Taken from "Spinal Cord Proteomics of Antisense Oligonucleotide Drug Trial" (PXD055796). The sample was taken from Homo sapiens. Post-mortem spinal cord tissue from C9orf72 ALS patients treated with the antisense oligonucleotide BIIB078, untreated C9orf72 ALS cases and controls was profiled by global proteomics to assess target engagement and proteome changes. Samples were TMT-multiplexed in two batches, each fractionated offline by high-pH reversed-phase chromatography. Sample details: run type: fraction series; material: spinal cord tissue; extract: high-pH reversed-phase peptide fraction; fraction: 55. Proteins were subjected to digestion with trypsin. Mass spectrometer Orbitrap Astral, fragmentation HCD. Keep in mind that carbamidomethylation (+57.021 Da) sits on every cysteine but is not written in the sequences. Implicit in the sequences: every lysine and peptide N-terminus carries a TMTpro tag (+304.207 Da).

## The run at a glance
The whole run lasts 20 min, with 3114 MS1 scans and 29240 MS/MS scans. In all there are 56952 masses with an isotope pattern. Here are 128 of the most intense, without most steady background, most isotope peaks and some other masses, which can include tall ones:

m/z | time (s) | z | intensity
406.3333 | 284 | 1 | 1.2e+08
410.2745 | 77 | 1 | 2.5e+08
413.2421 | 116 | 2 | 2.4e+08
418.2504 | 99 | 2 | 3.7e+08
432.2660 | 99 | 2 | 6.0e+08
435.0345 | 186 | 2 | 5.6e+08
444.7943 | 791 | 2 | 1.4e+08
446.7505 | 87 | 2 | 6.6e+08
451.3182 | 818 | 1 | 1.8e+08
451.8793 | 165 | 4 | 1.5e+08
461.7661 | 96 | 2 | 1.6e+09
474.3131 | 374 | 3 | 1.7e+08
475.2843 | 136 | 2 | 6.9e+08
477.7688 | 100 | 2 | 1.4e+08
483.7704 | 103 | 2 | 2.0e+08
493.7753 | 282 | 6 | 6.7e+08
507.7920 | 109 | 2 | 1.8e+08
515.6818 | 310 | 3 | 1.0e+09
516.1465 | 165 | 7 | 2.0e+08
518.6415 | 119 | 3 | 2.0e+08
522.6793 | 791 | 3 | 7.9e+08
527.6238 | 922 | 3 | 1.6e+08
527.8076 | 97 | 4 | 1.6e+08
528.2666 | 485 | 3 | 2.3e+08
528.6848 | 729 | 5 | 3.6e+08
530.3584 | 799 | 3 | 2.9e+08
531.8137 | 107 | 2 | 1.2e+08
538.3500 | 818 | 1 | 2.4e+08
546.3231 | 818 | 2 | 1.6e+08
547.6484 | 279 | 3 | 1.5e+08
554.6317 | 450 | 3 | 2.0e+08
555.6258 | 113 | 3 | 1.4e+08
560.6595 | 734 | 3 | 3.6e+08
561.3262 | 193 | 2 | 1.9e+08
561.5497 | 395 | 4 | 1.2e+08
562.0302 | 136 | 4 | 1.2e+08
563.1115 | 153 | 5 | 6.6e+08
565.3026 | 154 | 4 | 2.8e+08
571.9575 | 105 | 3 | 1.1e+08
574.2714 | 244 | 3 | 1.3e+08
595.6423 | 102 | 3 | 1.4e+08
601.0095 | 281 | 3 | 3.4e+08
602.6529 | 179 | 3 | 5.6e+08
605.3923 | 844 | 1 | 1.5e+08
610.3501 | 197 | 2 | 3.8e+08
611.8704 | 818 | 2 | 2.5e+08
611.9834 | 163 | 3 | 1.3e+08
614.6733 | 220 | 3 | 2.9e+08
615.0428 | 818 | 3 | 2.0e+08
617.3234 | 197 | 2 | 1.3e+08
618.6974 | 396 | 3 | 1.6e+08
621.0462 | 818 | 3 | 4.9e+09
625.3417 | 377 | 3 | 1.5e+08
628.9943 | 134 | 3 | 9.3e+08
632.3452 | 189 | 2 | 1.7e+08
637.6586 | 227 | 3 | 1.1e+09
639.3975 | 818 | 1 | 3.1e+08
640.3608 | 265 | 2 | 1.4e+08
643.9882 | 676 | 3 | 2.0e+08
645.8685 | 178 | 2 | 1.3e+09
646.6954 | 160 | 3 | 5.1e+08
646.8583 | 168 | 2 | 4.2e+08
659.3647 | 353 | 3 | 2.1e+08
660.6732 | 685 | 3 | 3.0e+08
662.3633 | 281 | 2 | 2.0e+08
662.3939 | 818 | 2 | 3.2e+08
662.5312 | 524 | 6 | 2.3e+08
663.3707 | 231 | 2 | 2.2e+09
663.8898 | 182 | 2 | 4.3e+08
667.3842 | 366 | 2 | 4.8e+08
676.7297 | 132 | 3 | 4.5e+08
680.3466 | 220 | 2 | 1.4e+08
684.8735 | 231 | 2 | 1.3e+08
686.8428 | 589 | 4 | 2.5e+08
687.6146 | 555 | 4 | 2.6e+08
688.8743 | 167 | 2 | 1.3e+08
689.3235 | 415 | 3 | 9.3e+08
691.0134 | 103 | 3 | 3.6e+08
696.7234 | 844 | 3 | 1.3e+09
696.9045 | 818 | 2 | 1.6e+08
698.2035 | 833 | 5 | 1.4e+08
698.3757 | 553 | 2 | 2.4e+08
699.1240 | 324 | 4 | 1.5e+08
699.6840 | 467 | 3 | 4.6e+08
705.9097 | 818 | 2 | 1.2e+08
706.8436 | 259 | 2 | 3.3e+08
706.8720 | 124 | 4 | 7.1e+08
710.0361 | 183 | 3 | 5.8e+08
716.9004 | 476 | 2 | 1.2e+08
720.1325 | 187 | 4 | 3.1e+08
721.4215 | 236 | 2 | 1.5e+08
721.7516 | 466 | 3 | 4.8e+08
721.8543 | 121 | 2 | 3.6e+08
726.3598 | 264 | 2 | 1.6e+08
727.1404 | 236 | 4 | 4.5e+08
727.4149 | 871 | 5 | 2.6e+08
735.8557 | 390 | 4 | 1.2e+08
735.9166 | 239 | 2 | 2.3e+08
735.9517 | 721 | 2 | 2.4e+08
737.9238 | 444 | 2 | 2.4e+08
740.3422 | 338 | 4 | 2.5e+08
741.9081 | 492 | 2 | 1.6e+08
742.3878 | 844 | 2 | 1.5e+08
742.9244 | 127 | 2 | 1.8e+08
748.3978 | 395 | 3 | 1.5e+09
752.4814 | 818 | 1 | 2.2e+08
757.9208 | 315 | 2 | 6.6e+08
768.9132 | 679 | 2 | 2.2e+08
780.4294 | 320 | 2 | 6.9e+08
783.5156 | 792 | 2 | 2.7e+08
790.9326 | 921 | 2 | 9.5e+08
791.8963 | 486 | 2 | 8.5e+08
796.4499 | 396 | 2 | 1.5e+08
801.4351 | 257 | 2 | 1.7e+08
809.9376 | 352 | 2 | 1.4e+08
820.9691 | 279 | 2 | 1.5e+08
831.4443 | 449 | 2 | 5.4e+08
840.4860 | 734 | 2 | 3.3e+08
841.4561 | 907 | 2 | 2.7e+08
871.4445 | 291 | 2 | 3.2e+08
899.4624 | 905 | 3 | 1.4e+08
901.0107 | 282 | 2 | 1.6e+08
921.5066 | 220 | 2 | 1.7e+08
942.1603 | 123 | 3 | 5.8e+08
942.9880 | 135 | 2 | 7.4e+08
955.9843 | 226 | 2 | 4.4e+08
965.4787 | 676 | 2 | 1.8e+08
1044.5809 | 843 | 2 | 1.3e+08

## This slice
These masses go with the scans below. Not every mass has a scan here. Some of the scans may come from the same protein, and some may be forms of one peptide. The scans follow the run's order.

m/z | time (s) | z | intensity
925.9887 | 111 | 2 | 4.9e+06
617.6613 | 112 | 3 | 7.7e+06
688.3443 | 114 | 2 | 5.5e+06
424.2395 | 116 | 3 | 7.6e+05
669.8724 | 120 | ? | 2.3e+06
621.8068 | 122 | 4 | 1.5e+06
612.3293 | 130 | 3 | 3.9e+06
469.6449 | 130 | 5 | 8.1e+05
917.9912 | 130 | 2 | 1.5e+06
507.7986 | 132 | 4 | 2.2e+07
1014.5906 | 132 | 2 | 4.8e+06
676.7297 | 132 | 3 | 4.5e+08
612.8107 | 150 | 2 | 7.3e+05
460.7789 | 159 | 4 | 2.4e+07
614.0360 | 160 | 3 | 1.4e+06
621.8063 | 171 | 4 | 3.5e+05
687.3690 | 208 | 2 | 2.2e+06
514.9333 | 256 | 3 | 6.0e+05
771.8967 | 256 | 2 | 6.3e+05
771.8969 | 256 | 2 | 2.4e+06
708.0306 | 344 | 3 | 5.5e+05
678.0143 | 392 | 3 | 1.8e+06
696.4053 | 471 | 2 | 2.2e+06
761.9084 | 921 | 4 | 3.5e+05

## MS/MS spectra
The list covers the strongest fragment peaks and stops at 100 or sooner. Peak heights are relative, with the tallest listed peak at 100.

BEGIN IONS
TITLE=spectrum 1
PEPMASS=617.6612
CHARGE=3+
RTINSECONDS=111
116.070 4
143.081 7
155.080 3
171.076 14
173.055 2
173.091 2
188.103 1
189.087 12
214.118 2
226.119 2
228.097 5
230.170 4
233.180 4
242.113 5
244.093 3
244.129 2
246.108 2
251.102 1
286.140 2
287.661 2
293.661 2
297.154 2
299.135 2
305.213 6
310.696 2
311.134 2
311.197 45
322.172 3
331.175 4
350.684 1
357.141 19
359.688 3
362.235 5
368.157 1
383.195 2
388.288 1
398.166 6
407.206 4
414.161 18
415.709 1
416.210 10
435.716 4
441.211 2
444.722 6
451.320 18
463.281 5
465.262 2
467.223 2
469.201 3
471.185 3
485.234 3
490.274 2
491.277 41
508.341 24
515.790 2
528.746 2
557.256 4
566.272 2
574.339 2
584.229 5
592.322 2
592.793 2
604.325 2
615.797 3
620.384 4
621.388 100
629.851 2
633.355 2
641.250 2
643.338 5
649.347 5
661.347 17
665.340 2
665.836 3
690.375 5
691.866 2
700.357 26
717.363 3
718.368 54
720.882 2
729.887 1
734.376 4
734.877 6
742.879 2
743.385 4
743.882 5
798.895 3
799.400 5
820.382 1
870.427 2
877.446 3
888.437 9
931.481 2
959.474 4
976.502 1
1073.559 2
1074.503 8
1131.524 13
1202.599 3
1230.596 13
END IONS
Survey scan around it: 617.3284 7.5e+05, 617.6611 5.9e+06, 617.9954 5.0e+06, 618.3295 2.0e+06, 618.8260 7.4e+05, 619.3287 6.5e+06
Ranked matches:
#1 GEP[Oxidation]GGP[Oxidation]GADGVP[Oxidation]GK (75%)
Peaks accounted for: 143.081: int(P[Oxidation]G-CO) | 171.076: int(P[Oxidation]G) | 173.055: int(DG) | 228.097: int(P[Oxidation]GG) | 242.113: int(P[Oxidation]GA) | 244.093: int(GAD) | 299.135: int(GP[Oxidation]GA) | 305.213: intact tag | 311.197: y3++ | 357.141: int(EP[Oxidation]GG) | 362.235: b1 | 398.166: int(P[Oxidation]GGP[Oxidation]G) | 414.161: int(P[Oxidation]GADG) | 451.320: y1 | 463.281: a2 | 469.201: int(P[Oxidation]GGP[Oxidation]GA) | 491.277: b2 | 508.341: y2 | 604.325: b3 | 621.388: y3 | 633.355: a4 | 643.338: b4-H2O | 661.347: b4 | 690.375: a5 | 700.357: b5-H2O | 718.368: b5 | 870.427: b7-H2O | 888.437: b7 | 931.481: a8 | 959.474: b8 | 1074.503: b9 | 1131.524: b10 | 1202.599: a11 | 1230.596: b11

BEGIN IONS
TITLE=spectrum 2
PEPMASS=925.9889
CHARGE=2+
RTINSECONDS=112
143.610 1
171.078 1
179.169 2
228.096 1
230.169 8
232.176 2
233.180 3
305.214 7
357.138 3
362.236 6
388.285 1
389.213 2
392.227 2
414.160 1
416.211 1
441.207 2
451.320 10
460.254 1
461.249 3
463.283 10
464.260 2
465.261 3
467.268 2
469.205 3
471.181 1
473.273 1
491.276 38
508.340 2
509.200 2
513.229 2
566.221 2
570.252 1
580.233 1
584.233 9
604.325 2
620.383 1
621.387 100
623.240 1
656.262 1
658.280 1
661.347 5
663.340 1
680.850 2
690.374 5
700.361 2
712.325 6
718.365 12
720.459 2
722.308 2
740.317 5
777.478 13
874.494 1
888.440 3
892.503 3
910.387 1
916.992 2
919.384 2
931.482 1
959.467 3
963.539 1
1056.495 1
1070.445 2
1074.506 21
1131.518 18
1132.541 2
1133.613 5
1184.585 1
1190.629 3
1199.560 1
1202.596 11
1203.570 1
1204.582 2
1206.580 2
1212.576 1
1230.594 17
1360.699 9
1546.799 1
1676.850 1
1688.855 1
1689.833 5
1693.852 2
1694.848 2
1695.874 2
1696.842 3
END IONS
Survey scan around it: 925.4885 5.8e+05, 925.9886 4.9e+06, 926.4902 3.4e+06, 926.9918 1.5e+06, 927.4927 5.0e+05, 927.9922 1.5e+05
Ranked matches:
#1 GEP[Oxidation]GGP[Oxidation]GADGVP[Oxidation]GK (75%)
Peaks accounted for: 171.078: int(P[Oxidation]G) | 228.096: int(P[Oxidation]GG) | 305.214: intact tag | 357.138: int(EP[Oxidation]GG) | 362.236: b1 | 414.160: int(P[Oxidation]GADG) | 451.320: y1 | 463.283: a2 | 469.205: int(P[Oxidation]GGP[Oxidation]GA) | 473.273: b2-H2O | 491.276: b2 | 508.340: y2 | 513.229: int(P[Oxidation]GADGV) | 604.325: b3 | 621.387: y3 | 661.347: b4 | 680.850: y12++ | 690.374: a5 | 700.361: b5-H2O | 718.365: b5 | 720.459: y4 | 777.478: y5 | 874.494: y6-H2O | 888.440: b7 | 892.503: y6 | 916.992: prec-H2O++ | 931.482: a8 | 959.467: b8 | 963.539: y7 | 1056.495: b9-H2O | 1074.506: b9 | 1131.518: b10 | 1133.613: y9 | 1190.629: y10 | 1202.596: a11 | 1212.576: b11-H2O | 1230.594: b11 | 1360.699: y12

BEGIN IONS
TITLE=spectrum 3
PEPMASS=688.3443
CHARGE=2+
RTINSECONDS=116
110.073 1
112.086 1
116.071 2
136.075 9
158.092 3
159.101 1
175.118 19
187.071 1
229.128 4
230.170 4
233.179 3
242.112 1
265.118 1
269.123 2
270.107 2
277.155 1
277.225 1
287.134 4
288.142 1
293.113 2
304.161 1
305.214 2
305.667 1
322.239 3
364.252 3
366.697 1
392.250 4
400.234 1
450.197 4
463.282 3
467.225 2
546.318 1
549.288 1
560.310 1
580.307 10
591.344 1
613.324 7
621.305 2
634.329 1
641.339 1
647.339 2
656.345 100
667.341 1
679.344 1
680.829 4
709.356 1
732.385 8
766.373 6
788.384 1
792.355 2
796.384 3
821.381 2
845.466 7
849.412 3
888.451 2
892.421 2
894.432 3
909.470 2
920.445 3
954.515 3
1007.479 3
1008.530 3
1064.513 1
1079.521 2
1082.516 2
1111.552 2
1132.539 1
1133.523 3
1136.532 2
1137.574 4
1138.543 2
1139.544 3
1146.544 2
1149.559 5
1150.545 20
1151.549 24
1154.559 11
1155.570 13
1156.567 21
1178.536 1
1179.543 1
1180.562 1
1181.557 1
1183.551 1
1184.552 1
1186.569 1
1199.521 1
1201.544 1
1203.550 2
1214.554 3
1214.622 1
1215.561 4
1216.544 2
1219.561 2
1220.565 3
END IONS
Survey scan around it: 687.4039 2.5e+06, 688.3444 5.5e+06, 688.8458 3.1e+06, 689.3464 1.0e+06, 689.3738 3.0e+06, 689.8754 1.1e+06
Ranked matches:
#1 SAM[Oxidation]GELYER (99%)
Peaks accounted for: 112.086: immonium R-NH3 | 136.075: immonium Y | 158.092: y1-NH3 | 175.118: y1 | 287.134: y2-NH3 | 304.161: y2 | 305.214: intact tag | 364.252: a1 | 392.250: b1 | 450.197: y3-NH3 | 463.282: b2 | 467.225: y3 | 546.318: b3-CH4SO | 580.307: y4 | 656.345: prec-CH4SO++ | 667.341: b4 | 679.344: prec-H2O++ | 709.356: y5 | 732.385: b5-CH4SO | 766.373: y6 | 796.384: b5 | 845.466: b6-CH4SO | 849.412: y7-CH4SO | 909.470: b6 | 920.445: y8-CH4SO | 1008.530: b7-CH4SO | 1137.574: b8-CH4SO | 1183.551: b8-H2O | 1184.552: b8-H2O 13C

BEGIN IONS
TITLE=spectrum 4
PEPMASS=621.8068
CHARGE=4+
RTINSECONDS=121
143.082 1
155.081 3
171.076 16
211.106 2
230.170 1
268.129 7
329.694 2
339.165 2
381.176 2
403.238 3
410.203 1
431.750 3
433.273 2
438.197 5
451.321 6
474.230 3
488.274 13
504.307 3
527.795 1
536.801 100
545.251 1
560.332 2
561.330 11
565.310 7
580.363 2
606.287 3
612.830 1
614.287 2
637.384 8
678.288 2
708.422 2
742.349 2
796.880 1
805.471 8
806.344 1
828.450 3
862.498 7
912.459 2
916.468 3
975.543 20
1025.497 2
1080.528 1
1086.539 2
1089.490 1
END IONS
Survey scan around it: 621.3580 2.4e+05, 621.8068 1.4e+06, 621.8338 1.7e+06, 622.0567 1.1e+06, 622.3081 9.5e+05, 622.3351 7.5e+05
Ranked matches:
#1 GAAGPP[Oxidation]GPP[Oxidation]GAAGTP[Oxidation]GLQGM[Oxidation]P[Oxidation]GER (35%)
Peaks accounted for: 433.273: b2 | 474.230: y4 | 504.307: b3 | 545.251: y10++ | 561.330: b4 | 614.287: y6-CH4SO | 678.288: y6 | 742.349: y7-CH4SO | 806.344: y7 | 828.450: b7 | 1025.497: y10-CH4SO | 1089.490: y10

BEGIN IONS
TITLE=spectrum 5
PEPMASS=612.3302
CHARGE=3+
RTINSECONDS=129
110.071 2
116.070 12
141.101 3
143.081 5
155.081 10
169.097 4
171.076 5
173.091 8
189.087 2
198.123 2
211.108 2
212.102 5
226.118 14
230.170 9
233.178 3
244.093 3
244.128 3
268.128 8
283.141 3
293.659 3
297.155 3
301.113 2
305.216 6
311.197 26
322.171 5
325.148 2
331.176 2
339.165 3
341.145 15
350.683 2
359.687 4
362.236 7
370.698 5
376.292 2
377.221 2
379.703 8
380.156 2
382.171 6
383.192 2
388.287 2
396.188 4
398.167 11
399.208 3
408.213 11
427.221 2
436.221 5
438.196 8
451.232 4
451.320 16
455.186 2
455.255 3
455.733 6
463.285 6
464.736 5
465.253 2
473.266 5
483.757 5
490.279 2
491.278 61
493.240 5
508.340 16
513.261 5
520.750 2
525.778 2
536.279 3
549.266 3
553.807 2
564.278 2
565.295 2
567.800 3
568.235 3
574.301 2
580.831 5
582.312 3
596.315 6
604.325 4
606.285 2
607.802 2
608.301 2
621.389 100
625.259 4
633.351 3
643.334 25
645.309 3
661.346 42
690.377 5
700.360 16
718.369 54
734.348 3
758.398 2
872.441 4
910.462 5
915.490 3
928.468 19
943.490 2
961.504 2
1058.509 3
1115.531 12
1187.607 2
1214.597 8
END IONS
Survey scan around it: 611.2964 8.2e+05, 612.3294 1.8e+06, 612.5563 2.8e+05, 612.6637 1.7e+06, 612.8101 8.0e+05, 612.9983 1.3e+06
Ranked matches:
#1 GEP[Oxidation]GGPGADGVP[Oxidation]GK (90%)
Peaks accounted for: 143.081: int(P[Oxidation]G-CO) | 155.081: int(GP) | 171.076: int(P[Oxidation]G) | 212.102: int(GGP) | 226.118: int(PGA) | 244.093: int(GAD) | 283.141: int(GPGA) | 301.113: int(GADG) | 305.216: intact tag | 311.197: y3++ | 325.148: int(P[Oxidation]GGP) | 341.145: int(PGAD) | 362.236: b1 | 382.171: int(P[Oxidation]GGPG) | 398.167: int(PGADG) | 451.320: y1 | 463.285: a2 | 473.266: b2-H2O | 491.278: b2 | 508.340: y2 | 604.325: b3 | 621.389: y3 | 633.351: a4 | 643.334: b4-H2O | 661.346: b4 | 690.377: a5 | 700.360: b5-H2O | 718.369: b5 | 872.441: b7 | 915.490: a8 | 943.490: b8 | 1058.509: b9 | 1115.531: b10 | 1214.597: b11

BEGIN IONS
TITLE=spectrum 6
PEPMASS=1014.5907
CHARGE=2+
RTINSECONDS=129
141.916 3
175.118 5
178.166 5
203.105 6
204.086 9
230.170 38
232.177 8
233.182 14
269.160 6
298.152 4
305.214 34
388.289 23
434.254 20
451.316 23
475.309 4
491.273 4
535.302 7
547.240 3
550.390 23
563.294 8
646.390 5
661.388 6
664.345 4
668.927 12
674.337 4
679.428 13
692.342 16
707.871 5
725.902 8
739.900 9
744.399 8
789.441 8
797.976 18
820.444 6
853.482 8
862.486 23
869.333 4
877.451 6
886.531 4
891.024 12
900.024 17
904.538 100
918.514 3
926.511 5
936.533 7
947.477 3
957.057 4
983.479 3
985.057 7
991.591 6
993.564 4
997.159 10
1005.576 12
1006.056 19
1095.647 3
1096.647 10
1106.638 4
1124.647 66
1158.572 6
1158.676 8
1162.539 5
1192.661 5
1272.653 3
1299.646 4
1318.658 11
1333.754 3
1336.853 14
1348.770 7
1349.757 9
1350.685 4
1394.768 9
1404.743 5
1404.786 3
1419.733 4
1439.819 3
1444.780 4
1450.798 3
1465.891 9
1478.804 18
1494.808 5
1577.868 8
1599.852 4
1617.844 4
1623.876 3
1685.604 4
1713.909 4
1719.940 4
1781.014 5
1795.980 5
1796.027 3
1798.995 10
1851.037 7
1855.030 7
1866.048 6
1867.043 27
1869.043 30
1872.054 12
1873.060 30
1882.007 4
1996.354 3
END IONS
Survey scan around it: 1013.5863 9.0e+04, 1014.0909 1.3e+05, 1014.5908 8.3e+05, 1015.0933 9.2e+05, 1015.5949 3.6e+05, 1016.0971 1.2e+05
Ranked matches:
#1 EEEKPQEVK (99%)
Peaks accounted for: 305.214: intact tag | 434.254: b1 | 451.316: y1 | 535.302: a2 | 550.390: y2 | 563.294: b2 | 664.345: a3 | 668.927: y6++ | 674.337: b3-H2O | 679.428: y3 | 692.342: b3 | 739.900: b7++ | 789.441: b8++ | 797.976: y8++ | 886.531: y5-H2O | 904.538: y5 | 1005.576: prec-H2O++ | 1096.647: a4 | 1106.638: b4-H2O | 1124.647: b4 | 1336.853: y6 | 1349.757: b6 | 1450.798: a7 | 1465.891: y7 | 1478.804: b7 | 1577.868: b8

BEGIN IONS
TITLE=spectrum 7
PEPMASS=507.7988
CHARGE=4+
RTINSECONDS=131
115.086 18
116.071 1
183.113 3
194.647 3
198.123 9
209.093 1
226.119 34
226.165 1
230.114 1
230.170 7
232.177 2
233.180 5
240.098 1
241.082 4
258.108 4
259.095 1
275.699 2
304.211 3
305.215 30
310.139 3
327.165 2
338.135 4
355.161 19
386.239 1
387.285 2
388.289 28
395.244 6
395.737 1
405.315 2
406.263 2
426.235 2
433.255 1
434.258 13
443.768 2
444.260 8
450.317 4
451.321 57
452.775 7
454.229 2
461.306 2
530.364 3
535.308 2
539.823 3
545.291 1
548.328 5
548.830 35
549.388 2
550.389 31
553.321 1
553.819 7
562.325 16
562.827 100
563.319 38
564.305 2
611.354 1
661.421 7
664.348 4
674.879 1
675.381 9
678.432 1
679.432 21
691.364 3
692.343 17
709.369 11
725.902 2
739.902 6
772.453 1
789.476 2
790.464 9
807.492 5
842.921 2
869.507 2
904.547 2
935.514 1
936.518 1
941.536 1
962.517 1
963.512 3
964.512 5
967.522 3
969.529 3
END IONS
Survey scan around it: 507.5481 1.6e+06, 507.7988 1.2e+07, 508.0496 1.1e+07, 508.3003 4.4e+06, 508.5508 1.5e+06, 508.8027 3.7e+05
The same neutral mass as scan 6, at another charge and at about the same time. Recurring here: scan 6's b1, b3, b7++, y1, y2, y3 and y5.
Ranked matches:
#1 EEEKPQEVK (99%)
Peaks accounted for: 198.123: int(PQ-CO) | 226.119: int(PQ) | 226.165: y1++ | 230.114: int(QE-CO) | 240.098: int(QE-H2O) | 241.082: int(EE-H2O) | 258.108: int(QE) | 259.095: int(EE) | 275.699: y2++ | 305.215: intact tag | 355.161: int(PQE) | 395.244: y4-H2O++ | 395.737: y4-NH3++ | 406.263: a1 | 434.258: b1 | 443.768: y5-H2O++ | 444.260: y5-NH3++ | 451.321: y1 | 452.775: y5++ | 454.229: int(PQEV) | 530.364: int(KP) | 535.308: a2 | 545.291: b2-H2O | 550.389: y2 | 553.819: b4-H2O++ | 562.827: b4++ | 611.354: b5++ | 661.421: y3-H2O | 664.348: a3 | 675.381: b6++ | 679.432: y3 | 692.343: b3 | 739.902: b7++ | 789.476: y4-H2O | 790.464: y4-NH3 | 807.492: y4 | 904.547: y5

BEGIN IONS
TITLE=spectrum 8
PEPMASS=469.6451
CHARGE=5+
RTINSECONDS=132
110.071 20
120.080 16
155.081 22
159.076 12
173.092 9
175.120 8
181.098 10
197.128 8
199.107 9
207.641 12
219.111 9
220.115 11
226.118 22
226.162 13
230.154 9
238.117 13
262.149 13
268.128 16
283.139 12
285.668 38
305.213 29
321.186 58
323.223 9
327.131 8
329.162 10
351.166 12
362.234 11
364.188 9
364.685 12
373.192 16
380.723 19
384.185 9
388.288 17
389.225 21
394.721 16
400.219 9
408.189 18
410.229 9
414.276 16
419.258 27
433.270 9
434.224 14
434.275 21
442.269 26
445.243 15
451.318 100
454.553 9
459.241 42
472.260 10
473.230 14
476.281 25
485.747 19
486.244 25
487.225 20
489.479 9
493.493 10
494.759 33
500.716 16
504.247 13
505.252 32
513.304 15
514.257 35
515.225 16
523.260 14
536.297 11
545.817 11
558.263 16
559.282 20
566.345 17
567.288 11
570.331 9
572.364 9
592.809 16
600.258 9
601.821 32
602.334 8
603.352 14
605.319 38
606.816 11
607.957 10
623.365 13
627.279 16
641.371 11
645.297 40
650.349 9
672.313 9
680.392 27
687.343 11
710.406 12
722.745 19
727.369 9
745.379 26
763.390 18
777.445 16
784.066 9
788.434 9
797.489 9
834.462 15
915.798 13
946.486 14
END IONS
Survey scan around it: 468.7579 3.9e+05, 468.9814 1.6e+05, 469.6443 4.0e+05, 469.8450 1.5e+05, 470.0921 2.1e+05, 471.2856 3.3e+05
Ranked matches:
#1 NGETGPQGPP[Oxidation]GPTGPGGDK (65%)
Peaks accounted for: 226.162: y1++ | 268.128: int(GPP[Oxidation]) | 283.139: int(GPQ) | 305.213: intact tag | 327.131: int(PGGD) | 384.185: int(TGPQ) | 389.225: y5++ | 419.258: b1 | 451.318: y1 | 476.281: b2 | 536.297: y9-H2O++ | 566.345: y2 | 592.809: y10-H2O++ | 601.821: y10++ | 605.319: b3 | 623.365: y3 | 650.349: y11++ | 680.392: y4 | 745.379: b5-H2O | 763.390: b5 | 777.445: y5 | 834.462: y6

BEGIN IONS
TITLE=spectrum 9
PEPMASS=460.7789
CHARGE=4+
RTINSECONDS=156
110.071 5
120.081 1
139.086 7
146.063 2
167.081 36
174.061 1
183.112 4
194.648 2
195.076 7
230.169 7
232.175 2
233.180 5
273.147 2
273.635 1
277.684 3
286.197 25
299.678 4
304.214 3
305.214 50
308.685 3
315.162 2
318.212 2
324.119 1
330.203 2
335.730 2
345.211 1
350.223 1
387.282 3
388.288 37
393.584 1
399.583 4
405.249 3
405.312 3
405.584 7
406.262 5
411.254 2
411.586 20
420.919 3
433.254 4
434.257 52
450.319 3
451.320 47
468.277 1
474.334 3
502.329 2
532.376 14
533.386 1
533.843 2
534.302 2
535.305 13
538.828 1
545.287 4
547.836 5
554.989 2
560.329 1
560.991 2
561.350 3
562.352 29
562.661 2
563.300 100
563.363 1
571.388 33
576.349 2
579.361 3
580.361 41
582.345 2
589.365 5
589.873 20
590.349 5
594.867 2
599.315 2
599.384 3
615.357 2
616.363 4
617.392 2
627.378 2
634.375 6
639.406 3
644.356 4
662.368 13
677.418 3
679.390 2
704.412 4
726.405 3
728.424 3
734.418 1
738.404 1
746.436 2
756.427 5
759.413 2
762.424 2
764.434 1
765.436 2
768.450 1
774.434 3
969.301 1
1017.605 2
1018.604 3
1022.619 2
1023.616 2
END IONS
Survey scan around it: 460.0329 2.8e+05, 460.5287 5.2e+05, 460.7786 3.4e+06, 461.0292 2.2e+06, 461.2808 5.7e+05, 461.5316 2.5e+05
Ranked matches:
#1 EEVKS[Dehydrated]PEK (90%)
Peaks accounted for: 139.086: int(S[Dehydrated]P-CO) | 167.081: int(S[Dehydrated]P) | 305.214: intact tag | 330.203: y3-H2O++ | 393.584: y5+++ | 406.262: a1 | 434.257: b1 | 451.320: y1 | 474.334: int(KS[Dehydrated]-CO) | 502.329: int(KS[Dehydrated]) | 532.376: int(VK) | 535.305: a2 | 538.828: b4-H2O++ | 545.287: b2-H2O | 547.836: b4++ | 562.352: y2-H2O | 563.300: b2 | 580.361: y2 | 582.345: b5++ | 589.873: y5++ | 599.384: int(KS[Dehydrated]P) | 634.375: a3 | 639.406: y6++ | 644.356: b3-H2O | 662.368: b3 | 677.418: y3 | 728.424: y4-H2O | 746.436: y4

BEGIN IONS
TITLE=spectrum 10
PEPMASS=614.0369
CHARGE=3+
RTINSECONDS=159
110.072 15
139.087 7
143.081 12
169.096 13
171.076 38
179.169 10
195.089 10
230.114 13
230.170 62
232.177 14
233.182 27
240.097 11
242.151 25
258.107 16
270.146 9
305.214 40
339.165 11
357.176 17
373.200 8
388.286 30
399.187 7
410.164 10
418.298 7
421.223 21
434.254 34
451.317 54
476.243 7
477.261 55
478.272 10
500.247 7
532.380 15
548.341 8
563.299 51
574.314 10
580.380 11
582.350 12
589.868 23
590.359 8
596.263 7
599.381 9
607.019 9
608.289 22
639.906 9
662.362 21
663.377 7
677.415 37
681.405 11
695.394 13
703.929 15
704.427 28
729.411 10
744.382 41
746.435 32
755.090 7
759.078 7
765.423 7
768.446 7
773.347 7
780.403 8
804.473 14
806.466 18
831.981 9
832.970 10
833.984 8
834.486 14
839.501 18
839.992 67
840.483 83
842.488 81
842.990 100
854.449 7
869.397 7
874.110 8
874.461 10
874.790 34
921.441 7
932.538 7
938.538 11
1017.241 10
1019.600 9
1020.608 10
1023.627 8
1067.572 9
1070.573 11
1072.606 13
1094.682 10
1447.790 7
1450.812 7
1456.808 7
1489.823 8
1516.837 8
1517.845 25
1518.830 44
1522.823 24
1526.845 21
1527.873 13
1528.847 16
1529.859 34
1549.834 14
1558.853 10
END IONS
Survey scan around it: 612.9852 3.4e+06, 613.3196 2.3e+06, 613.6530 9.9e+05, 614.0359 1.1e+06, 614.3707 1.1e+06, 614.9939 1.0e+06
The same neutral mass as scan 9, at another charge and at about the same time. The peaks in common include that scan's b1, b2, b3, b5++, y1, y3, y4 and y5++.
Ranked matches:
#1 EEVKS[Dehydrated]PEK (90%)
Peaks accounted for: 305.214: intact tag | 434.254: b1 | 451.317: y1 | 563.299: b2 | 582.350: b5++ | 589.868: y5++ | 662.362: b3 | 677.415: y3 | 695.394: b7++ | 703.929: y7++ | 729.411: y4-NH3 | 746.435: y4 | 1094.682: b4

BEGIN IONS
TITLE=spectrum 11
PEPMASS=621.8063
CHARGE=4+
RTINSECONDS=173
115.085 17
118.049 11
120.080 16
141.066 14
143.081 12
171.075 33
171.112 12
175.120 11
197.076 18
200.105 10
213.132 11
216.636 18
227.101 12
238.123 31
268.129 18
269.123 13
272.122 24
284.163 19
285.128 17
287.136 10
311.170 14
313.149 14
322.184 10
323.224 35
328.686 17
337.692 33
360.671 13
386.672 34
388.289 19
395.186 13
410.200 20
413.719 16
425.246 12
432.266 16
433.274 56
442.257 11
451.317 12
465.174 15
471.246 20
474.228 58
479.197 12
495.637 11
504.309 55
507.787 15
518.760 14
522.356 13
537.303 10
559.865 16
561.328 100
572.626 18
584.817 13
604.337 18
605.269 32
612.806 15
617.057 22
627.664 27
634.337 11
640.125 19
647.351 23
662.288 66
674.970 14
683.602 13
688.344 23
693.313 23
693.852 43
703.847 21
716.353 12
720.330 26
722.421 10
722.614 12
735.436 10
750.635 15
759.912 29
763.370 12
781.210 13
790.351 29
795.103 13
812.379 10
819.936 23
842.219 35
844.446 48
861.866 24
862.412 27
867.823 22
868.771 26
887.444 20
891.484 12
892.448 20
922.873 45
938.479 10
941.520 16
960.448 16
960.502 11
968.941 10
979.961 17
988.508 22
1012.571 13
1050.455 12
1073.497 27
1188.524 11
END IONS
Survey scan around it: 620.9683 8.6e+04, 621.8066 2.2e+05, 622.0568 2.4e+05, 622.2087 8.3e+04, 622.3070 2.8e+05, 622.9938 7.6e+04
Ranked matches:
#1 GAAGP[Oxidation]P[Oxidation]GPP[Oxidation]GAAGTP[Oxidation]GLQGMP[Oxidation]GER (35%)
Peaks accounted for: 175.120: y1 | 268.129: int(P[Oxidation]GP) | 272.122: int(GTP[Oxidation]) | 287.136: y2-NH3 | 313.149: int(AAGP[Oxidation]) | 386.672: y7-H2O++ | 410.200: int(PP[Oxidation]GAA) | 433.274: b2 | 474.228: y4 | 504.309: b3 | 561.328: b4 | 605.269: y5 | 662.288: y6 | 790.351: y7 | 812.379: y17-NH3++ | 844.446: b7 | 960.448: y9 | 1073.497: y10

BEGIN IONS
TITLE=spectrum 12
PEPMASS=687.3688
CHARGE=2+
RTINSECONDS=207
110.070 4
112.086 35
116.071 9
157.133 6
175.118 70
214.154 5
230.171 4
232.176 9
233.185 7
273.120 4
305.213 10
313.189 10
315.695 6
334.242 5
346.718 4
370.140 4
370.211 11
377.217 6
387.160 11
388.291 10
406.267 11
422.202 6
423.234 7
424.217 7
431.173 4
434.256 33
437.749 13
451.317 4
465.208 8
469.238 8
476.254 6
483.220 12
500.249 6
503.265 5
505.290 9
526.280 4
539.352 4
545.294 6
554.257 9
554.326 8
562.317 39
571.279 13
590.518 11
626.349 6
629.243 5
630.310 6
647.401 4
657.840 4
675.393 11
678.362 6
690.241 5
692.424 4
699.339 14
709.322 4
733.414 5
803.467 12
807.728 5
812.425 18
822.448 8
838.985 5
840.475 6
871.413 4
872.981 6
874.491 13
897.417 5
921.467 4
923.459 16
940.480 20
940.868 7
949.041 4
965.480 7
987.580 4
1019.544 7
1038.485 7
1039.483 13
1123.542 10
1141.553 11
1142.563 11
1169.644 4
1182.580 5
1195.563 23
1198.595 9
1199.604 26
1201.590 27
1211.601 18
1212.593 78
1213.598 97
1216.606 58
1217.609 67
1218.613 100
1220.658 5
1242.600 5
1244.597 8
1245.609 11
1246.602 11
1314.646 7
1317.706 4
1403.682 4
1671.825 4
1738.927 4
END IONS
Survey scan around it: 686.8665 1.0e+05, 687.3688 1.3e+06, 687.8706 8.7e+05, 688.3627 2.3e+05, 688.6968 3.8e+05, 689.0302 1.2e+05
Ranked matches:
#1 EQLQALN[Ammonia-loss]DR (75%)
Peaks accounted for: 112.086: immonium R-NH3 | 175.118: y1 | 273.120: y2-NH3 | 305.213: intact tag | 370.140: y3-NH3 | 387.160: y3 | 406.267: a1 | 434.256: b1 | 483.220: y4-NH3 | 500.249: y4 | 545.294: b2-NH3 | 554.257: y5-NH3 | 562.317: b2 | 571.279: y5 | 647.401: a3 | 675.393: b3 | 678.362: prec-H2O++ | 699.339: y6 | 803.467: b4 | 812.425: y7 | 874.491: b5 | 923.459: y8-NH3 | 940.480: y8 | 987.580: b6 | 1182.580: b8-NH3 | 1199.604: b8

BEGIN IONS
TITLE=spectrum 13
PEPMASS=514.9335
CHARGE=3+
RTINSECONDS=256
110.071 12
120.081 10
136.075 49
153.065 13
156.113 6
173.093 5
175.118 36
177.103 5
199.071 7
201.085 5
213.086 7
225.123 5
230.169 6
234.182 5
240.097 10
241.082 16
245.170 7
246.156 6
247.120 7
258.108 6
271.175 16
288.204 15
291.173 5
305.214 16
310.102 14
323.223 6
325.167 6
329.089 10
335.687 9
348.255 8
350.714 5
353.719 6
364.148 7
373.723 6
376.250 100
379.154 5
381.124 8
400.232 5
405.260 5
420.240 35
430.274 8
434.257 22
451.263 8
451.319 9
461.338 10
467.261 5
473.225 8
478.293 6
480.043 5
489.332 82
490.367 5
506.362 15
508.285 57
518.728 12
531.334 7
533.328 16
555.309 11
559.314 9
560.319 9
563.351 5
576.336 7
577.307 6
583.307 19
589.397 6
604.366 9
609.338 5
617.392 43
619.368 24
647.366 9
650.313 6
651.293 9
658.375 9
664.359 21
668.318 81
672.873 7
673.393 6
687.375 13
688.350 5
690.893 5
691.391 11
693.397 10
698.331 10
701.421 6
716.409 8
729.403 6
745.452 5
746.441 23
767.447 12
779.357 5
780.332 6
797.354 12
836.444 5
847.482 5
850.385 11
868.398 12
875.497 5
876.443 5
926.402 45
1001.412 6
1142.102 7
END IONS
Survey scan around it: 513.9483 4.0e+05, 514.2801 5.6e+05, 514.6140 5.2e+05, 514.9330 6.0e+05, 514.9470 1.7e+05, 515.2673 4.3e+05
Ranked matches:
#1 ALQEECGYLR (99%)
Peaks accounted for: 136.075: immonium Y | 175.118: y1 | 240.097: int(QE-H2O) | 258.108: int(QE) | 271.175: y2-NH3 | 288.204: y2 | 305.214: intact tag | 348.255: a1 | 376.250: b1 | 381.124: int(CGY) | 451.263: y3 | 461.338: a2 | 489.332: b2 | 508.285: y4 | 518.728: y8-H2O++ | 589.397: a3 | 617.392: b3 | 651.293: y5-NH3 | 668.318: y5 | 729.403: b4-NH3 | 746.441: b4 | 779.357: y6-H2O | 780.332: y6-NH3 | 797.354: y6 | 847.482: a5 | 875.497: b5 | 926.402: y7

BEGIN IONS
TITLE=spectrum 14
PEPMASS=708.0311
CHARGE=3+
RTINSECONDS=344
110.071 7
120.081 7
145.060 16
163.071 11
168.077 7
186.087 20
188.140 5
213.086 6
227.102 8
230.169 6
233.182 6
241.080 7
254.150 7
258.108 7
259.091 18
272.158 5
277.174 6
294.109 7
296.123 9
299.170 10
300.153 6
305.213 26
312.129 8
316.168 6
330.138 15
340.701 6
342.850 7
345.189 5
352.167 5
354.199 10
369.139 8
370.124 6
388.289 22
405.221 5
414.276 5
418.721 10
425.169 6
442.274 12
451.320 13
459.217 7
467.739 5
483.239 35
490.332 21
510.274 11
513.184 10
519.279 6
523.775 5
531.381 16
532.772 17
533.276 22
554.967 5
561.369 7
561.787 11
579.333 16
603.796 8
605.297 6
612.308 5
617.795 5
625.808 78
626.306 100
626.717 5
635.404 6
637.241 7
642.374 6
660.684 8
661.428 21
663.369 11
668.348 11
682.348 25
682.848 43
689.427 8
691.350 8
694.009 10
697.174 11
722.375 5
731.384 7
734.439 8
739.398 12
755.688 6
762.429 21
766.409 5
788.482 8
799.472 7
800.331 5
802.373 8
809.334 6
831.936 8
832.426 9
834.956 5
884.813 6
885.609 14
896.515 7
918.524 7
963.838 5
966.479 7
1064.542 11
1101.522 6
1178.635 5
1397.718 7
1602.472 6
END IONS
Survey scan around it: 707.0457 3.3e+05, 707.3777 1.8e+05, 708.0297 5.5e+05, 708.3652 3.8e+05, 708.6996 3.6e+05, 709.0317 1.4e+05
Ranked matches:
#1 HHQEEVGELLGQIQGSG (99%)
Peaks accounted for: 110.071: immonium H | 145.060: y2-H2O | 163.071: y2 | 299.170: int(LGQ) | 300.153: int(GEL) | 305.213: intact tag | 330.138: y4-H2O | 345.189: b3-H2O++ | 354.199: b3++ | 414.276: a1 | 418.721: b4++ | 442.274: b1 | 483.239: b5++ | 523.775: b6-H2O++ | 532.772: b6++ | 533.276: b6++ 13C | 579.333: b2 | 625.808: b8++ | 626.306: b8++ 13C | 682.348: b9++ | 1064.542: b6

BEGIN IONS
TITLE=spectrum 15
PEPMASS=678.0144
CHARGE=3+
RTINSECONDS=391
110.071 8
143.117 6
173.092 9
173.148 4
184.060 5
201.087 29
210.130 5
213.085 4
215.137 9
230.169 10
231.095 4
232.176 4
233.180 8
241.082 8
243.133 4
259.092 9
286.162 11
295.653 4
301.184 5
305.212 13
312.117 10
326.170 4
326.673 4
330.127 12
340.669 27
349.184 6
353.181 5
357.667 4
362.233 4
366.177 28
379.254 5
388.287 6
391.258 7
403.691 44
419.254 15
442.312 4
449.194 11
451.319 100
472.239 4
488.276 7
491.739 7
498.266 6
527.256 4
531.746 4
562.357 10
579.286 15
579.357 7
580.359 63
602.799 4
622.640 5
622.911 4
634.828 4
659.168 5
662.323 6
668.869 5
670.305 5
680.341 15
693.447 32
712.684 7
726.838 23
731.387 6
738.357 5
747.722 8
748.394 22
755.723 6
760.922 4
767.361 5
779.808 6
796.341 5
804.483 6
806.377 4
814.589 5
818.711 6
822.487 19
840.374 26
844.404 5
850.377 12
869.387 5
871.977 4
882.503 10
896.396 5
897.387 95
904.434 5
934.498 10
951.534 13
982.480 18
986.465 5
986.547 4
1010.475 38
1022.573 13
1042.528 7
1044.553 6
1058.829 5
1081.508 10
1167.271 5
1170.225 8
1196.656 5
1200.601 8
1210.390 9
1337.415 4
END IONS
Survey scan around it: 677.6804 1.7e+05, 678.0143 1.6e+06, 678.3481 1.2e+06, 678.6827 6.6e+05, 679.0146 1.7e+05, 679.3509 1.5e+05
Ranked matches:
#1 NCTCGLAEELEK (99%)
Peaks accounted for: 173.092: int(AE-CO) | 201.087: int(AE) | 215.137: int(EL-CO) | 231.095: int(EE-CO) | 241.082: int(EE-H2O) | 243.133: int(EL) | 259.092: int(EE) | 305.212: intact tag | 312.117: int(AEE-H2O) | 330.127: int(AEE) | 391.258: a1 | 419.254: b1 | 451.319: y1 | 562.357: y2-H2O | 579.286: b2 | 580.359: y2 | 662.323: b3-H2O | 680.341: b3 | 693.447: y3 | 804.483: y4-H2O | 822.487: y4 | 840.374: b4 | 869.387: a5 | 897.387: b5 | 934.498: y5-NH3 | 951.534: y5 | 982.480: a6 | 1010.475: b6 | 1022.573: y6 | 1081.508: b7

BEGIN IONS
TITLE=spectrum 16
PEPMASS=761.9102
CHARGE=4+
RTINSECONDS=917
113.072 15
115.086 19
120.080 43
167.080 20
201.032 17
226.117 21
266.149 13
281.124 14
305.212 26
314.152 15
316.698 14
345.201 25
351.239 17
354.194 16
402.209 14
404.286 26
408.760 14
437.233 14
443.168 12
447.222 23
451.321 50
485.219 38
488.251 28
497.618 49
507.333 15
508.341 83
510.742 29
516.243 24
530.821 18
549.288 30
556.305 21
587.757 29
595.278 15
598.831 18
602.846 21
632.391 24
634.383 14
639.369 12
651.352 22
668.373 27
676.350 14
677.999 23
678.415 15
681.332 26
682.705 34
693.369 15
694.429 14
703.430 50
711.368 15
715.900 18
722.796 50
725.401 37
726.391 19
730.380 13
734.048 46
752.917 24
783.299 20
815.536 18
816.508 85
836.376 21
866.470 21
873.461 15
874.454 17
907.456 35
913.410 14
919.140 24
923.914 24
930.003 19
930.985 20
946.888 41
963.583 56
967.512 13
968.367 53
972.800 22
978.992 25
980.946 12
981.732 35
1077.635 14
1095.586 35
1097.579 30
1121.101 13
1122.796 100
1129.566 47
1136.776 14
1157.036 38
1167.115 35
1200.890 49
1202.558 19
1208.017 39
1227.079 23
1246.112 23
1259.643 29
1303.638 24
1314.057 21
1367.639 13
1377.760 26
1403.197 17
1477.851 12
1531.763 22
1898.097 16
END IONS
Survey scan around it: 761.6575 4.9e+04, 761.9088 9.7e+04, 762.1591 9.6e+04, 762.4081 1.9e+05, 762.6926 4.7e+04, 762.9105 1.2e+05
Ranked matches:
#1 VLDALFPCVQGGTTAIPGAFGCGK (90%)
Peaks accounted for: 120.080: immonium F | 226.117: int(PGA) | 305.212: intact tag | 404.286: b1 | 447.222: int(DALF) | 451.321: y1 | 485.219: int(PCVQ) | 508.341: y2 | 549.288: y8++ | 632.391: b3 | 651.352: y3-NH3 | 668.373: y3 | 703.430: b4 | 725.401: y4 | 816.508: b5 | 963.583: b6 | 1097.579: y8

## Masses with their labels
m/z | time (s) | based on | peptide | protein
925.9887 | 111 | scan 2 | GEP[Oxidation]GGP[Oxidation]GADGVP[Oxidation]GK (uncertain) | COL3A1, if the peptide is right
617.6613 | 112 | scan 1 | GEP[Oxidation]GGP[Oxidation]GADGVP[Oxidation]GK (uncertain) | COL3A1, if the peptide is right
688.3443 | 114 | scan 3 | SAM[Oxidation]GELYER | NEFH
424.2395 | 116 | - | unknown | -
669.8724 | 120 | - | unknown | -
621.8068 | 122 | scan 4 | GAAGPP[Oxidation]GPP[Oxidation]GAAGTP[Oxidation]GLQGM[Oxidation]P[Oxidation]GER (only a guess) | COL3A1, if the peptide is right
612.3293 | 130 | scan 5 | GEP[Oxidation]GGPGADGVP[Oxidation]GK | COL3A1
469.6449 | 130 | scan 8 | NGETGPQGPP[Oxidation]GPTGPGGDK (uncertain) | COL3A1, if the peptide is right
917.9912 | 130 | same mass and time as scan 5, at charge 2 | GEP[Oxidation]GGPGADGVP[Oxidation]GK | COL3A1
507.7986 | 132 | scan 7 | EEEKPQEVK | NEFH
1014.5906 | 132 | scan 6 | EEEKPQEVK | NEFH
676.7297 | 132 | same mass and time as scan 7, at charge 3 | EEEKPQEVK | NEFH
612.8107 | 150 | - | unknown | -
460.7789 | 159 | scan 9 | EEVKS[Dehydrated]PEK | NEFH
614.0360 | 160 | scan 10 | EEVKS[Dehydrated]PEK | NEFH
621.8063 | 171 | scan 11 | GAAGP[Oxidation]P[Oxidation]GPP[Oxidation]GAAGTP[Oxidation]GLQGMP[Oxidation]GER (only a guess) | COL3A1, if the peptide is right
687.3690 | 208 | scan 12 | EQLQALN[Ammonia-loss]DR (uncertain) | NEFH, if the peptide is right
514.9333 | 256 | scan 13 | ALQEECGYLR | NEFH
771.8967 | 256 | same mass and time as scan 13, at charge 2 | ALQEECGYLR | NEFH
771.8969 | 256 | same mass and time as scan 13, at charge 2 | ALQEECGYLR | NEFH
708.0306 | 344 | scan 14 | HHQEEVGELLGQIQGSG | NEFH
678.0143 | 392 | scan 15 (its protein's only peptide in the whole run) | NCTCGLAEELEK | CIAPIN1 (rests on one peptide)
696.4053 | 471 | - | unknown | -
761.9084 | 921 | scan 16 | VLDALFPCVQGGTTAIPGAFGCGK | ATP6V1A

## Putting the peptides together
- Scans 3, 6, 7, 9, 10, 13 and 14: 5 peptides of Neurofilament heavy polypeptide (NEFH, P12036). These scans cover residues 140-148, 222-231, 233-249, 791-798 and 826-834 of its 1020 residues. Scan 12 may belong here too.